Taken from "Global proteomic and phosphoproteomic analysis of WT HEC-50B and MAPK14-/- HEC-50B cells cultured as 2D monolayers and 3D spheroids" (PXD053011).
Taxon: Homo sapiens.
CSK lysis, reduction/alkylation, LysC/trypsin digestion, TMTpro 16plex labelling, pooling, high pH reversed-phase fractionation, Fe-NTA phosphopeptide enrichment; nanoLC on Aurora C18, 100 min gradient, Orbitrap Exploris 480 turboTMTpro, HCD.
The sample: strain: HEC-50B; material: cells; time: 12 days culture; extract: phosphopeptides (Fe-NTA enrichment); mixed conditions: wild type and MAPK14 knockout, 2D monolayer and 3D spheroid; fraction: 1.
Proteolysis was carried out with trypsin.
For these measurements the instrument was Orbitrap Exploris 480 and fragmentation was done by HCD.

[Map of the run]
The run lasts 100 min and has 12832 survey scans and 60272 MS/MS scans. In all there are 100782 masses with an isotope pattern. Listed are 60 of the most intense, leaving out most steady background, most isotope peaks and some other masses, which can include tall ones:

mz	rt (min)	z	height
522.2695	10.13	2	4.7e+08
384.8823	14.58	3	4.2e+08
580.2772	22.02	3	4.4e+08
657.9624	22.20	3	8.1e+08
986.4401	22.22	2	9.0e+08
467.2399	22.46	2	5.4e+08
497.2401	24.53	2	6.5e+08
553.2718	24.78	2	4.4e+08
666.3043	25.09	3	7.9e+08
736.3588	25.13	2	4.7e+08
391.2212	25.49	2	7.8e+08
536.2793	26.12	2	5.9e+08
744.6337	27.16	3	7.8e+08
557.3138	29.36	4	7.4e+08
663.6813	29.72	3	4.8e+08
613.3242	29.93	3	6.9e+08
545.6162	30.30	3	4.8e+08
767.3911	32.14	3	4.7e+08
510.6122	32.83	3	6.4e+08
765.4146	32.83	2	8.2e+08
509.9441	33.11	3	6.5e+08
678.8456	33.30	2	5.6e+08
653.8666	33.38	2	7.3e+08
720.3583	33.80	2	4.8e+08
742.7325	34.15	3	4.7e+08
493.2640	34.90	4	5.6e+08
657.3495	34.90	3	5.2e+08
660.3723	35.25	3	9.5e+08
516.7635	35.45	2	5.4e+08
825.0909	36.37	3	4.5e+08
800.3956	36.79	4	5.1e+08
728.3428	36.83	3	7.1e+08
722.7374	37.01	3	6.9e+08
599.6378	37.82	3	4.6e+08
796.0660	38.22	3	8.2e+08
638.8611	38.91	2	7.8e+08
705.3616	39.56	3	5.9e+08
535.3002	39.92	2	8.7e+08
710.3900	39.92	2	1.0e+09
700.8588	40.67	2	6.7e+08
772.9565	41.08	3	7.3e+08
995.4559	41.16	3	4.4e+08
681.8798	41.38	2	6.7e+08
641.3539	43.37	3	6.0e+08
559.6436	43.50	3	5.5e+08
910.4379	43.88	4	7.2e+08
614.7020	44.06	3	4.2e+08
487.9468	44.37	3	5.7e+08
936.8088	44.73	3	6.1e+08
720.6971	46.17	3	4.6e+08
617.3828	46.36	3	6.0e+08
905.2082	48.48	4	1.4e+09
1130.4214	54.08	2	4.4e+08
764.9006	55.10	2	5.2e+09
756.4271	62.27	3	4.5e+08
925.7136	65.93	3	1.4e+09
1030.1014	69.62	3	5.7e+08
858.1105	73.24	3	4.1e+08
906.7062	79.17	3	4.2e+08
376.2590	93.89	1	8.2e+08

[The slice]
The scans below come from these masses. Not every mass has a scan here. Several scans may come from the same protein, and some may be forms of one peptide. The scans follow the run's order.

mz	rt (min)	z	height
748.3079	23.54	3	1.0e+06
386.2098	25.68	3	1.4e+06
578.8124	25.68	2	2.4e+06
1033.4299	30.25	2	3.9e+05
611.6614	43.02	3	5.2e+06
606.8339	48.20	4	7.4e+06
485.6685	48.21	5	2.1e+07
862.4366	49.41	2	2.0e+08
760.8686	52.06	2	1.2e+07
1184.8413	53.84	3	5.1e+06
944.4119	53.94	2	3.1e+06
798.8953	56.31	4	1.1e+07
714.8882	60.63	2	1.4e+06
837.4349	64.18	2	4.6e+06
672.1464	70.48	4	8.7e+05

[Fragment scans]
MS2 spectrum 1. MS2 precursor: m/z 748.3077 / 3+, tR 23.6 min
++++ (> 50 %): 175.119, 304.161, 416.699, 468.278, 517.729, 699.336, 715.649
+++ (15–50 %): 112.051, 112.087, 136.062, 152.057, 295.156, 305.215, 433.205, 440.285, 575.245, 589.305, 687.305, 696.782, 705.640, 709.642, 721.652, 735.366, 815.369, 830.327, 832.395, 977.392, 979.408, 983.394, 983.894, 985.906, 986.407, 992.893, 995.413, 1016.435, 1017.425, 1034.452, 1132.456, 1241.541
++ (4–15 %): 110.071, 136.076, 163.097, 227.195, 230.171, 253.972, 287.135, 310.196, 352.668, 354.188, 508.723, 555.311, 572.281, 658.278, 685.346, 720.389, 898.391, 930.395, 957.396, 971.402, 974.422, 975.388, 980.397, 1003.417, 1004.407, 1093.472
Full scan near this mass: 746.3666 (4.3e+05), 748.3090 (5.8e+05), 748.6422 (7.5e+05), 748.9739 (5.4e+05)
Explained peaks: 112.087: imm R-NH3; 136.076: imm Y; 175.119: y1; 287.135: y2-NH3; 295.156: y4^2; 304.161: y2; 305.215: whole tag; 352.668: y5^2; 416.699: y6^2; 433.205: y3; 440.285: a1; 468.278: b1; 508.723: y8-H2O^2; 517.729: y8^2; 555.311: b2; 572.281: y4-NH3; 575.245: y9^2; 589.305: y4; 687.305: y5-NH3; 696.782: y11^2; 715.649: p-H3PO4^3; 815.369: y6-NH3; 832.395: y6; 930.395: y7-NH3; 985.906: b14-H3PO4^2; 986.407: b14-H3PO4^2 isotope; 1016.435: y8-H2O; 1017.425: y8-NH3; 1034.452: y8; 1132.456: y9-NH3
Best match: [TMTpro]-YSS[Phospho]ENEDSDQDREER
Certainty: 95%

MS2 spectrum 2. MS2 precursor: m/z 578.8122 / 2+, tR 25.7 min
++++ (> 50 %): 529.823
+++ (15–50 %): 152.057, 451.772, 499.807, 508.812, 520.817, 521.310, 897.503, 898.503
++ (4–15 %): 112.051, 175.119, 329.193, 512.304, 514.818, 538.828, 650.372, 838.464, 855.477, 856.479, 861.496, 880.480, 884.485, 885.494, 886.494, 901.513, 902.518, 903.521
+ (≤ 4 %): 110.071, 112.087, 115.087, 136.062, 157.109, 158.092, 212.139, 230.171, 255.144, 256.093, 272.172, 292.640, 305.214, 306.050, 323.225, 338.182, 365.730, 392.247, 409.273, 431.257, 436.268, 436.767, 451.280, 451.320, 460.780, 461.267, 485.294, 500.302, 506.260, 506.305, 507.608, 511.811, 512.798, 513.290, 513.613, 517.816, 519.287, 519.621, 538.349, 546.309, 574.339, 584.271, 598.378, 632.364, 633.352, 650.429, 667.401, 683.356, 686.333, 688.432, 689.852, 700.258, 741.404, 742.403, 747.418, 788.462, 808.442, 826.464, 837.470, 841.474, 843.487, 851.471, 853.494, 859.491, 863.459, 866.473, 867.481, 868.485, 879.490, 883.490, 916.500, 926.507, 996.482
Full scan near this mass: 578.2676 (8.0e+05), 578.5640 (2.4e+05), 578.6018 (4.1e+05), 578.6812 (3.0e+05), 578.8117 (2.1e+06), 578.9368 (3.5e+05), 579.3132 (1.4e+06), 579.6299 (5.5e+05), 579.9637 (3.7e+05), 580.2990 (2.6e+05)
Explained peaks: 112.087: imm R-NH3; 157.109: y1-H2O; 158.092: y1-NH3; 175.119: y1; 255.144: y2-NH3; 272.172: y2; 305.214: whole tag; 329.193: y3; 365.730: b4-H3PO4^2; 392.247: b1; 461.267: b2-H3PO4; 485.294: y4; 529.823: p-H3PO4^2; 598.378: y5; 667.401: y6-H3PO4
Best match: [TMTpro]-SS[Phospho]LRGPR
Certainty: 95%

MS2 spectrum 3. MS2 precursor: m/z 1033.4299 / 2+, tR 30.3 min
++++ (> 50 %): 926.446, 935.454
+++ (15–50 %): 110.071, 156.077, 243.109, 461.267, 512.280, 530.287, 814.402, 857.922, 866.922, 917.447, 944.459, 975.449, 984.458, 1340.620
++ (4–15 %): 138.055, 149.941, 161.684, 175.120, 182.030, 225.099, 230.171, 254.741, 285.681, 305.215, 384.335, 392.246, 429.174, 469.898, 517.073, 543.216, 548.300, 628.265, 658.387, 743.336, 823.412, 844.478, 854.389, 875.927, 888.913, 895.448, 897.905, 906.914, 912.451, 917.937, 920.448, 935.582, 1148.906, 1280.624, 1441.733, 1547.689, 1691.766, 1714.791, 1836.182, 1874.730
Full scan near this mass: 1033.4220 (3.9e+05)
Explained peaks: 110.071: imm H; 156.077: y1; 225.099: y2-H2O; 243.109: y2; 305.215: whole tag; 392.246: b1; 429.174: y4; 461.267: b2-H3PO4; 543.216: y5; 628.265: b3-H3PO4; 743.336: y7; 906.914: b15-H3PO4^2; 1340.620: y13
Best match: [TMTpro]-SS[Phospho]S[Phospho]PRGEASSLNGESH
Certainty: 50%
Also possible: [TMTpro]-SSS[Phospho]PRGEAS[Phospho]SLNGESH 30%; [TMTpro]-SS[Phospho]SPRGEAS[Phospho]SLNGESH 10%
These differ only in where the modification sits.

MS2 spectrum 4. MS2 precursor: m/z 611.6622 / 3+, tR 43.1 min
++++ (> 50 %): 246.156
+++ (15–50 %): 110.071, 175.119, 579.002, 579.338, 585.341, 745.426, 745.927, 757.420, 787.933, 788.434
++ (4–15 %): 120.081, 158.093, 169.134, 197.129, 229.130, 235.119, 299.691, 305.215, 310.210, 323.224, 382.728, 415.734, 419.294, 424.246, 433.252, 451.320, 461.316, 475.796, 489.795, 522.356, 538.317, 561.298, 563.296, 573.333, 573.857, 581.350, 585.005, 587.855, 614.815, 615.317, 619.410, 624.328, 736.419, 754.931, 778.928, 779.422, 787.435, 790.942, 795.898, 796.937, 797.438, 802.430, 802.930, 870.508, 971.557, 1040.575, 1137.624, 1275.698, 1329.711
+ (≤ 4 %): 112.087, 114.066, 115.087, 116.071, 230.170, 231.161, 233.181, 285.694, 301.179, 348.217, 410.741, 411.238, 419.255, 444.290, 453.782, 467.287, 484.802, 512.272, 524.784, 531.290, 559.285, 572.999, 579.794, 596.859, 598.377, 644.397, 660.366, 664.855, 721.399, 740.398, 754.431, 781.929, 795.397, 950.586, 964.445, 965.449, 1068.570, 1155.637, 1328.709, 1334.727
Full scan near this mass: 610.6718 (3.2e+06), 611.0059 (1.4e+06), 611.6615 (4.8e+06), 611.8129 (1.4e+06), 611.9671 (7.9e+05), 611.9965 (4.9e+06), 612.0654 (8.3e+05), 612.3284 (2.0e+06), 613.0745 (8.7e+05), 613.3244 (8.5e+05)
Explained peaks: 110.071: imm H; 112.087: imm R-NH3; 158.093: y1-NH3; 169.134: PV-CO internal; 175.119: y1; 197.129: PV internal; 229.130: y2-NH3; 231.161: b1^2; 235.119: HP internal; 246.156: y2; 299.691: b2^2; 305.215: whole tag; 310.210: LPV internal; 348.217: b3^2; 382.728: b4-H3PO4^2; 433.252: b5-H3PO4^2; 461.316: b1; 489.795: b6-H3PO4^2; 512.272: PVISD internal; 538.317: b7-H3PO4^2; 561.298: y5; 579.002: p-H3PO4^3; 579.338: p-H3PO4^3 isotope; 581.350: b2-NH3; 587.855: b8-H3PO4^2; 598.377: b2; 644.397: b9-H3PO4^2; 660.366: y6; 740.398: y7-NH3; 745.426: b11-H3PO4^2; 745.927: b11-H3PO4^2 isotope; 757.420: y7; 870.508: y8; 971.557: y9; 1040.575: y10-H3PO4; 1137.624: y11-H3PO4
Best match: [TMTpro]-RHPS[Phospho]TLPVISDAR
Certainty: 99%

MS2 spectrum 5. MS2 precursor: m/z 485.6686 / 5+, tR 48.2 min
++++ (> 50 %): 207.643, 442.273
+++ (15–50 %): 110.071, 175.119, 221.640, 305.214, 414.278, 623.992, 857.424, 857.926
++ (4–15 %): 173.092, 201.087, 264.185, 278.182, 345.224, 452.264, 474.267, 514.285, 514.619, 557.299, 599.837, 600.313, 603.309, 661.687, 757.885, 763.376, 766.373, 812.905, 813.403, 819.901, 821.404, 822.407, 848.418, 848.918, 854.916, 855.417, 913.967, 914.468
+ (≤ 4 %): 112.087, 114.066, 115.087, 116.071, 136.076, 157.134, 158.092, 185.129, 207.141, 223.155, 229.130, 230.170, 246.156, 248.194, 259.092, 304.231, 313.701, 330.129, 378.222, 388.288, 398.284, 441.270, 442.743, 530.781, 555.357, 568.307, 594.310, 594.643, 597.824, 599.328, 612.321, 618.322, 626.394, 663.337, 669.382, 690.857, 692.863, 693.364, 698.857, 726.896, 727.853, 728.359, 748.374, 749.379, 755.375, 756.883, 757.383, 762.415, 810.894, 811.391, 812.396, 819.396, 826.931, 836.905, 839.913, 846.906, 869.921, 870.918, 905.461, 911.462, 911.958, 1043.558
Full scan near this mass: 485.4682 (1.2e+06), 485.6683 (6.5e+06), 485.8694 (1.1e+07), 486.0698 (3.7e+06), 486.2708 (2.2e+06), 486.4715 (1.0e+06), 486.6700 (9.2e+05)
Explained peaks: 110.071: imm H; 112.087: imm R-NH3; 136.076: imm Y; 157.134: IA-CO internal; 158.092: y1-NH3; 173.092: AE-CO internal; 175.119: y1; 185.129: IA internal; 201.087: AE internal; 221.640: b1^2; 229.130: y2-NH3; 246.156: y2; 259.092: EE internal; 278.182: b2^2; 305.214: whole tag; 313.701: b3^2; 330.129: AEE internal; 345.224: y3; 378.222: b4^2; 414.278: a1; 442.273: b1; 442.743: b5^2; 452.264: y8^3; 474.267: y4; 514.285: y10^3; 514.619: y10^3 isotope; 555.357: b2; 557.299: y11^3; 599.837: y7^2; 600.313: y12^3; 603.309: y5; 623.992: y13^3; 626.394: b3; 661.687: y14^3; 669.382: y8-NH3^2; 726.896: y9-NH3^2; 762.415: y10-NH3^2; 766.373: y6; 826.931: y11-NH3^2
Best match: [TMTpro]-HIAEEADRK[TMTpro]YEEVAR
Certainty: 99%

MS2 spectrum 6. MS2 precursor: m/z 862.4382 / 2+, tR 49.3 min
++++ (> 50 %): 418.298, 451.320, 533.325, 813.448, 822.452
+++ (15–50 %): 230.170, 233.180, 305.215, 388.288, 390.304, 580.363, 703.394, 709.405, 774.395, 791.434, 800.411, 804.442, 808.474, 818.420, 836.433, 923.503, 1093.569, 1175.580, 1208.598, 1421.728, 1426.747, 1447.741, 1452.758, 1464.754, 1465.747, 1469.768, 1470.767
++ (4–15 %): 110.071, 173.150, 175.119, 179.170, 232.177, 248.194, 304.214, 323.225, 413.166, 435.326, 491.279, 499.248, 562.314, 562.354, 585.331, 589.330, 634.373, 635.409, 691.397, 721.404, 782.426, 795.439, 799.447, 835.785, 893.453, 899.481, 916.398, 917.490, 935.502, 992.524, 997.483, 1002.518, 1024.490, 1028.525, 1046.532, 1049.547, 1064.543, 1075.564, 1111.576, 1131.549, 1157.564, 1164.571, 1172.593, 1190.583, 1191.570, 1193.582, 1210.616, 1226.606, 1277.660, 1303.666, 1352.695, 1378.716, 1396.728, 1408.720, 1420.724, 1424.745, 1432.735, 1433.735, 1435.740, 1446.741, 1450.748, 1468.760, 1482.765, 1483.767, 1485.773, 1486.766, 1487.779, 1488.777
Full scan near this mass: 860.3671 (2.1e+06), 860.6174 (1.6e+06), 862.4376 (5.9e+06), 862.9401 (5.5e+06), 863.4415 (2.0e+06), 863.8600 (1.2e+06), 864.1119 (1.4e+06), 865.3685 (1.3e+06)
Explained peaks: 305.215: whole tag; 390.304: a1; 418.298: b1; 451.320: y1; 533.325: b2; 562.354: y2-H2O; 580.363: y2; 634.373: b3; 691.397: y3-H2O; 703.394: b4-H3PO4; 709.405: y3; 808.474: y4; 813.448: p-H3PO4^2; 818.420: b5-H3PO4; 916.398: b5; 917.490: b6-H3PO4; 923.503: y5; 992.524: y6-H3PO4; 1046.532: b7-H3PO4; 1093.569: y7-H3PO4; 1175.580: b8-H3PO4; 1208.598: y8-H3PO4
Best match: [TMTpro]-IDTS[Phospho]DVEEK[TMTpro]
Certainty: 99%

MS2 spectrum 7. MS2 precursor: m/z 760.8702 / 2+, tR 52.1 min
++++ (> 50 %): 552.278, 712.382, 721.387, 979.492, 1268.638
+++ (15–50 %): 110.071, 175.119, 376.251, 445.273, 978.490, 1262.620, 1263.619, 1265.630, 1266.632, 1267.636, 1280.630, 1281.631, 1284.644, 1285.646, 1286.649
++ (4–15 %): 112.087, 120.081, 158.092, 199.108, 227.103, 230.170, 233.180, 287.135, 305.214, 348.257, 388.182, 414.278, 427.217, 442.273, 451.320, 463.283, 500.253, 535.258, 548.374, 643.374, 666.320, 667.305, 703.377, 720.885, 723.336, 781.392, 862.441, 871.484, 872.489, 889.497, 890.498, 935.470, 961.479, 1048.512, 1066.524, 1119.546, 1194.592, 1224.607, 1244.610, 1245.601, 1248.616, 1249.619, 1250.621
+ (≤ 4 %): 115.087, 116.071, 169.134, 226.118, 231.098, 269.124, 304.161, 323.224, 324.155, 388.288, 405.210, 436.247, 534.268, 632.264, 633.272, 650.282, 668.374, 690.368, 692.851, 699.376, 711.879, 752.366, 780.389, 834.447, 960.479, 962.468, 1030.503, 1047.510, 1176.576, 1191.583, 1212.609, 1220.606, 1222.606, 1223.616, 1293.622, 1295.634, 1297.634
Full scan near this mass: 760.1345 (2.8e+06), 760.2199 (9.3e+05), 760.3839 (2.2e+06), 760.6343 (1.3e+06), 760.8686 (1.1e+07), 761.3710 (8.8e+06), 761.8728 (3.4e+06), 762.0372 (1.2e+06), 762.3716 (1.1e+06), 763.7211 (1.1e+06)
Explained peaks: 112.087: imm R-NH3; 120.081: imm F; 158.092: y1-NH3; 175.119: y1; 287.135: y2-NH3; 304.161: y2; 305.214: whole tag; 348.257: a1; 376.251: b1; 388.182: y3-NH3; 405.210: y3; 427.217: PTLD internal; 445.273: b2-H3PO4; 534.268: y4-H2O; 552.278: y4; 643.374: b4-H3PO4; 650.282: y5-NH3; 667.305: y5; 711.879: p-H3PO4^2; 723.336: b4-H2O; 780.389: y6; 871.484: b6-H3PO4; 872.489: b6-H3PO4 isotope; 960.479: y8-H2O; 978.490: y8; 1047.510: y9-H3PO4
Best match: [TMTpro]-AS[Phospho]PTLDFTER
Certainty: 99%

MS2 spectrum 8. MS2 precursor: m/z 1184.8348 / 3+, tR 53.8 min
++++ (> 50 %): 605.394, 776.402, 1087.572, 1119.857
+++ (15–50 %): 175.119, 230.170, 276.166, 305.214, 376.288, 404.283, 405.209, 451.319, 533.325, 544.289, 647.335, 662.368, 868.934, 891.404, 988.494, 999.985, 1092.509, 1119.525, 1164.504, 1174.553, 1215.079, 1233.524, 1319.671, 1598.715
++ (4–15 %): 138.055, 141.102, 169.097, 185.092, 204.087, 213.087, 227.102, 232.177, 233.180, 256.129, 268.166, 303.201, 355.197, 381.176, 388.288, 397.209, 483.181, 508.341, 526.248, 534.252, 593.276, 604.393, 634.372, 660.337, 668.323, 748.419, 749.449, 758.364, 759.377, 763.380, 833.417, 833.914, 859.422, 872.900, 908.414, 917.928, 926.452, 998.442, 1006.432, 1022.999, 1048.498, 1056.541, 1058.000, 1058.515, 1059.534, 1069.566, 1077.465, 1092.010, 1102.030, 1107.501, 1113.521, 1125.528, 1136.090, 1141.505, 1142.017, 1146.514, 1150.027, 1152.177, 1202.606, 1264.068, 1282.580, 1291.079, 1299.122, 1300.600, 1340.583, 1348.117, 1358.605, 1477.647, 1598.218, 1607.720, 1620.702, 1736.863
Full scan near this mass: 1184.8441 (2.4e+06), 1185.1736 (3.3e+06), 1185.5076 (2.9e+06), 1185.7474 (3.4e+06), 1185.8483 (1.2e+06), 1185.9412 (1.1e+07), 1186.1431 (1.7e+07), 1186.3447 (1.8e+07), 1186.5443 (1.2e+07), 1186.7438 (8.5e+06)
Explained peaks: 175.119: y1; 185.092: PD-CO internal; 213.087: PD internal; 276.166: y2; 305.214: whole tag; 376.288: a1; 404.283: b1; 405.209: y3; 533.325: b2; 534.252: y4; 634.372: a3; 647.335: y5; 662.368: b3; 758.364: y6-H2O; 759.377: b4-NH3; 833.417: y12-H3PO4^2; 833.914: y12-H3PO4^2 isotope; 868.934: y13-H3PO4^2; 891.404: y7; 917.928: y13^2; 926.452: y14-H3PO4^2; 988.494: b6; 999.985: y15-H3PO4^2; 1006.432: y8; 1059.534: b7; 1077.465: y9; 1152.177: p-H3PO4^3; 1164.504: y10; 1174.553: b8; 1233.524: y11-H3PO4; 1282.580: b18-H3PO4^2; 1358.605: b10-H3PO4; 1620.702: b12-H3PO4; 1736.863: y13-H3PO4
Best match: [TMTpro]-VEENPDADS[Phospho]DFDAK[TMTpro]S[Phospho]SADDEIEETR
Certainty: 85%

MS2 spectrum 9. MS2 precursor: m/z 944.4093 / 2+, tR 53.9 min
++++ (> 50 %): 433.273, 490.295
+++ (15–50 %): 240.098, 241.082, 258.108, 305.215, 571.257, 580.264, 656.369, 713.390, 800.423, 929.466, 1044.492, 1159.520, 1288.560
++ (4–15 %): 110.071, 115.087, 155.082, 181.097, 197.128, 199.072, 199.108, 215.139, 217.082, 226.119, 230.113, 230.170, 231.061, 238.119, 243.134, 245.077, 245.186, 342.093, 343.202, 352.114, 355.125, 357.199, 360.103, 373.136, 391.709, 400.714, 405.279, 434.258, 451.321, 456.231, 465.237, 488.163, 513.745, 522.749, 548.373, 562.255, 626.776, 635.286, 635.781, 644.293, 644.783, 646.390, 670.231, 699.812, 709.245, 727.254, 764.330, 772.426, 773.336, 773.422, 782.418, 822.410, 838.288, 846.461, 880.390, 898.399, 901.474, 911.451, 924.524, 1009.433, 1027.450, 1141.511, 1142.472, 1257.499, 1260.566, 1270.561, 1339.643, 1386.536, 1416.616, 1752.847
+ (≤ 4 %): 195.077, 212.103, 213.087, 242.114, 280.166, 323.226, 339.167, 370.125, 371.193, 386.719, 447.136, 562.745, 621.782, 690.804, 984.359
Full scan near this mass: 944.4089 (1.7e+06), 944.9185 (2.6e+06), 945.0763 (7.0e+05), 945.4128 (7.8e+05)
Explained peaks: 155.082: GP internal; 199.072: SE-H2O internal; 215.139: EL-CO internal; 217.082: SE internal; 230.113: EQ-CO internal; 231.061: DD internal; 240.098: EQ-H2O internal; 243.134: EL internal; 245.077: ED internal; 245.186: y2; 258.108: EQ internal; 305.215: whole tag; 342.093: EDD-H2O internal; 355.125: DEQ-H2O internal; 360.103: EDD internal; 371.193: QEL internal; 373.136: DEQ internal; 405.279: a1; 433.273: b1; 447.136: SEDD internal; 488.163: DDEQ internal; 490.295: b2; 656.369: b4-H3PO4; 713.390: b5-H3PO4; 800.423: b6-H3PO4; 880.390: b6-H2O; 898.399: b6; 929.466: b7-H3PO4; 1009.433: b7-H2O; 1027.450: b7; 1044.492: b8-H3PO4; 1142.472: b8; 1159.520: b9-H3PO4; 1257.499: b9; 1288.560: b10-H3PO4; 1386.536: b10; 1416.616: b11-H3PO4
Best match: [TMTpro]-QGPS[Phospho]GSEDDEQELL
Certainty: 99%

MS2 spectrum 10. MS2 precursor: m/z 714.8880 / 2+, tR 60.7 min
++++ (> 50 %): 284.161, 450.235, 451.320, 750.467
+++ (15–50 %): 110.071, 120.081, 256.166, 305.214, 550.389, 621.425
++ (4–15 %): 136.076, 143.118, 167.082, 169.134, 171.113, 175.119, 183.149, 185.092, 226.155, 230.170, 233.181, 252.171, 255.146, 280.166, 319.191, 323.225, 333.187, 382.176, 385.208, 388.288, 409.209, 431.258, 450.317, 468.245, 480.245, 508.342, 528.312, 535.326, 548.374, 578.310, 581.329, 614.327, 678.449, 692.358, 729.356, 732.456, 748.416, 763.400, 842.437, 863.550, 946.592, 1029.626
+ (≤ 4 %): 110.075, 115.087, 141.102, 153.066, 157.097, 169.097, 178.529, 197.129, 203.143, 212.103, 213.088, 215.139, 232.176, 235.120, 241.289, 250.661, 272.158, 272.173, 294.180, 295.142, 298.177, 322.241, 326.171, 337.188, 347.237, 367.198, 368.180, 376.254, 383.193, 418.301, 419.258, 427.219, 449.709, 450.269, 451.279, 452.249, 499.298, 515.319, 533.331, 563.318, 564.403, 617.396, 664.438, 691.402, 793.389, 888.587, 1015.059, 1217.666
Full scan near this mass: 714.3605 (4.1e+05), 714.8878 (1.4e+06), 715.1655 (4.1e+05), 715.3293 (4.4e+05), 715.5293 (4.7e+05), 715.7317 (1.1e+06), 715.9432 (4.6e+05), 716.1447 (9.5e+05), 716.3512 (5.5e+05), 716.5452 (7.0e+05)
Explained peaks: 143.118: GI-CO internal; 153.066: b2-H2O; 171.113: GI internal; 197.129: IT-H2O internal; 215.139: IT internal; 256.166: a3; 272.158: GIT internal; 284.161: b3; 305.214: whole tag; 367.198: b4-H2O; 385.208: b4; 451.320: y1; 468.245: b5-H3PO4; 550.389: y2; 581.329: b6-H3PO4; 621.425: y3; 732.456: y4-H2O; 750.467: y4; 863.550: y5; 946.592: y6-H3PO4
Best match: [Acetyl]-AGITT[Phospho]IEAVK[TMTpro]
Certainty: 98%

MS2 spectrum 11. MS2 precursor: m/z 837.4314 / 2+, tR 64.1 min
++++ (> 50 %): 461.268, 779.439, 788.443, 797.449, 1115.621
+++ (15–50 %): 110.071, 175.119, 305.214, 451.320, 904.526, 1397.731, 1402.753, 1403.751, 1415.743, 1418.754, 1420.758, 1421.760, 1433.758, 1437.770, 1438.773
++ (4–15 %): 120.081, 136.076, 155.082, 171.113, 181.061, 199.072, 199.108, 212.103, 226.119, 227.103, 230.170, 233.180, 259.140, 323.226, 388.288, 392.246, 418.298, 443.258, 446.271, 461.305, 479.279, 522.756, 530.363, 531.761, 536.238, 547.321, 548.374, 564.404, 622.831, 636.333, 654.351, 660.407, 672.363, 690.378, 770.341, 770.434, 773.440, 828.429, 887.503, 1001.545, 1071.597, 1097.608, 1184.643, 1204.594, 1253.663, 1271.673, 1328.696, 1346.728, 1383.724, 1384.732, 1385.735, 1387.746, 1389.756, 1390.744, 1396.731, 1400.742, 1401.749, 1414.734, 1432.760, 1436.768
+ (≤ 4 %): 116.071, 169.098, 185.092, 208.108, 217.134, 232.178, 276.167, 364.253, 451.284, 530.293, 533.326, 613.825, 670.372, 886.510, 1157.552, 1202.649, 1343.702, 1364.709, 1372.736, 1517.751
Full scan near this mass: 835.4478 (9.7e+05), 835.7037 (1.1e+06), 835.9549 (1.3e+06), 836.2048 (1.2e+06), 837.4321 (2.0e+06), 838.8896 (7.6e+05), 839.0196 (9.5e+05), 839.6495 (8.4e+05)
Explained peaks: 120.081: imm F; 175.119: y1; 259.140: y2-NH3; 276.167: y2; 305.214: whole tag; 364.253: a1; 392.246: b1; 446.271: y4; 461.268: b2-H3PO4; 530.293: y5-NH3; 547.321: y5; 660.407: y6; 672.363: b4-H3PO4; 770.341: b4; 788.443: p-H3PO4^2; 828.429: p-H2O^2; 886.510: y8-H2O; 887.503: y8-NH3; 904.526: y8; 1001.545: y9-NH3; 1097.608: y10-H2O; 1115.621: y10; 1184.643: y11-H3PO4
Best match: [TMTpro]-SS[Phospho]PNPFITGLTR
Certainty: 99%

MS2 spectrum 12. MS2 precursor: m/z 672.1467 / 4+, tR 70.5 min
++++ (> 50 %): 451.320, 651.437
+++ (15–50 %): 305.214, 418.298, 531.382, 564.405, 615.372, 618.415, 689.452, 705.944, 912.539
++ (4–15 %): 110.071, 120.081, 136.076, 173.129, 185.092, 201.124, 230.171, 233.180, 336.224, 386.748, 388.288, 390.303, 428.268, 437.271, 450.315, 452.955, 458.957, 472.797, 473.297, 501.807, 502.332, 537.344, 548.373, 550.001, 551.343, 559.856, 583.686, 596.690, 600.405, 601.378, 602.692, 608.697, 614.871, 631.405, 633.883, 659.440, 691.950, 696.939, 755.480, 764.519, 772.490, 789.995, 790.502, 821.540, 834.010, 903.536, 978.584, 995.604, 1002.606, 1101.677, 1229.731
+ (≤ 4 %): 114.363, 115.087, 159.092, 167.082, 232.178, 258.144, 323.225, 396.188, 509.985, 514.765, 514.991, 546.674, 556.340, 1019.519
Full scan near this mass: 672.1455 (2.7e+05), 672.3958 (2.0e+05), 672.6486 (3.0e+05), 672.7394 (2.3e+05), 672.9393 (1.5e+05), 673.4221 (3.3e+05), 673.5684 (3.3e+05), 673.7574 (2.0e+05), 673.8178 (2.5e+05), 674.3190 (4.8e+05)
Explained peaks: 173.129: LS-CO internal; 201.124: LS internal; 258.144: GLS internal; 305.214: whole tag; 390.303: a1; 418.298: b1; 451.320: y1; 531.382: b2; 564.405: y2; 600.405: b3-H2O; 618.415: b3; 651.437: y3; 689.452: b4; 696.939: b8-H2O^2; 705.944: b8^2; 755.480: b9^2; 764.519: y4; 772.490: b5-H2O; 789.995: b10-H3PO4^2; 790.502: b5; 821.540: y5; 912.539: b13-H3PO4^2; 978.584: b7
Best match: [TMTpro]-ILSATTSK[TMTpro]VS[Phospho]STGLSLK[TMTpro]
Certainty: 60%
Also possible: [TMTpro]-ILSATTSK[TMTpro]VSS[Phospho]TGLSLK[TMTpro] 25%; [TMTpro]-ILSATTSK[TMTpro]VSST[Phospho]GLSLK[TMTpro] 5%
These differ only in where the modification sits.

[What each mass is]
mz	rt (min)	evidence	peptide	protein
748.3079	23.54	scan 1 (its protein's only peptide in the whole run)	[TMTpro]-YSS[Phospho]ENEDSDQDREER	LAMTOR1 (rests on one peptide)
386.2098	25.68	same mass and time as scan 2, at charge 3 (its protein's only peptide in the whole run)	[TMTpro]-SS[Phospho]LRGPR	DVL3 (rests on one peptide)
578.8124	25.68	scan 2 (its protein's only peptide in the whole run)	[TMTpro]-SS[Phospho]LRGPR	DVL3 (rests on one peptide)
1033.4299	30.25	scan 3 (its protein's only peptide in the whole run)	[TMTpro]-SS[Phospho]S[Phospho]PRGEASSLNGESH (site uncertain)	YAF2 (rests on one peptide)
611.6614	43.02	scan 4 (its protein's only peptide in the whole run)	[TMTpro]-RHPS[Phospho]TLPVISDAR	WASF1 (rests on one peptide)
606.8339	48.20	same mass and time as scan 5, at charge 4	[TMTpro]-HIAEEADRK[TMTpro]YEEVAR	TPM3 (or a close relative)
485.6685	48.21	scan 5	[TMTpro]-HIAEEADRK[TMTpro]YEEVAR	TPM3 (or a close relative)
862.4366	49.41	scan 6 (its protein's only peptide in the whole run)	[TMTpro]-IDTS[Phospho]DVEEK[TMTpro]	EXOSC9 (rests on one peptide)
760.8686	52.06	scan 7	[TMTpro]-AS[Phospho]PTLDFTER	SYNJ1
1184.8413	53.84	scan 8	[TMTpro]-VEENPDADS[Phospho]DFDAK[TMTpro]S[Phospho]SADDEIEETR	NSRP1
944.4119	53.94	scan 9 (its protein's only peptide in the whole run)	[TMTpro]-QGPS[Phospho]GSEDDEQELL	SLC9A8 (rests on one peptide)
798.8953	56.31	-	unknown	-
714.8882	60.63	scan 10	[Acetyl]-AGITT[Phospho]IEAVK[TMTpro]	TPM3 (or a close relative)
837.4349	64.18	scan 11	[TMTpro]-SS[Phospho]PNPFITGLTR	SYNJ1
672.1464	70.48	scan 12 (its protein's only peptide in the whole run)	[TMTpro]-ILSATTSK[TMTpro]VS[Phospho]STGLSLK[TMTpro] (site uncertain)	INA (rests on one peptide)

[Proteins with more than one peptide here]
- Scans 5 and 10: 2 peptides of Isoform 2 of Tropomyosin alpha-3 chain (TPM3, P06753-2). These scans cover residues 2-11 and 117-131 of its 248 residues. Each could also come from a close relative.
- Scans 7 and 11: 2 peptides of Synaptojanin-1 (SYNJ1, O43426). These scans cover residues 1391-1402 and 1564-1573 of its 1573 residues.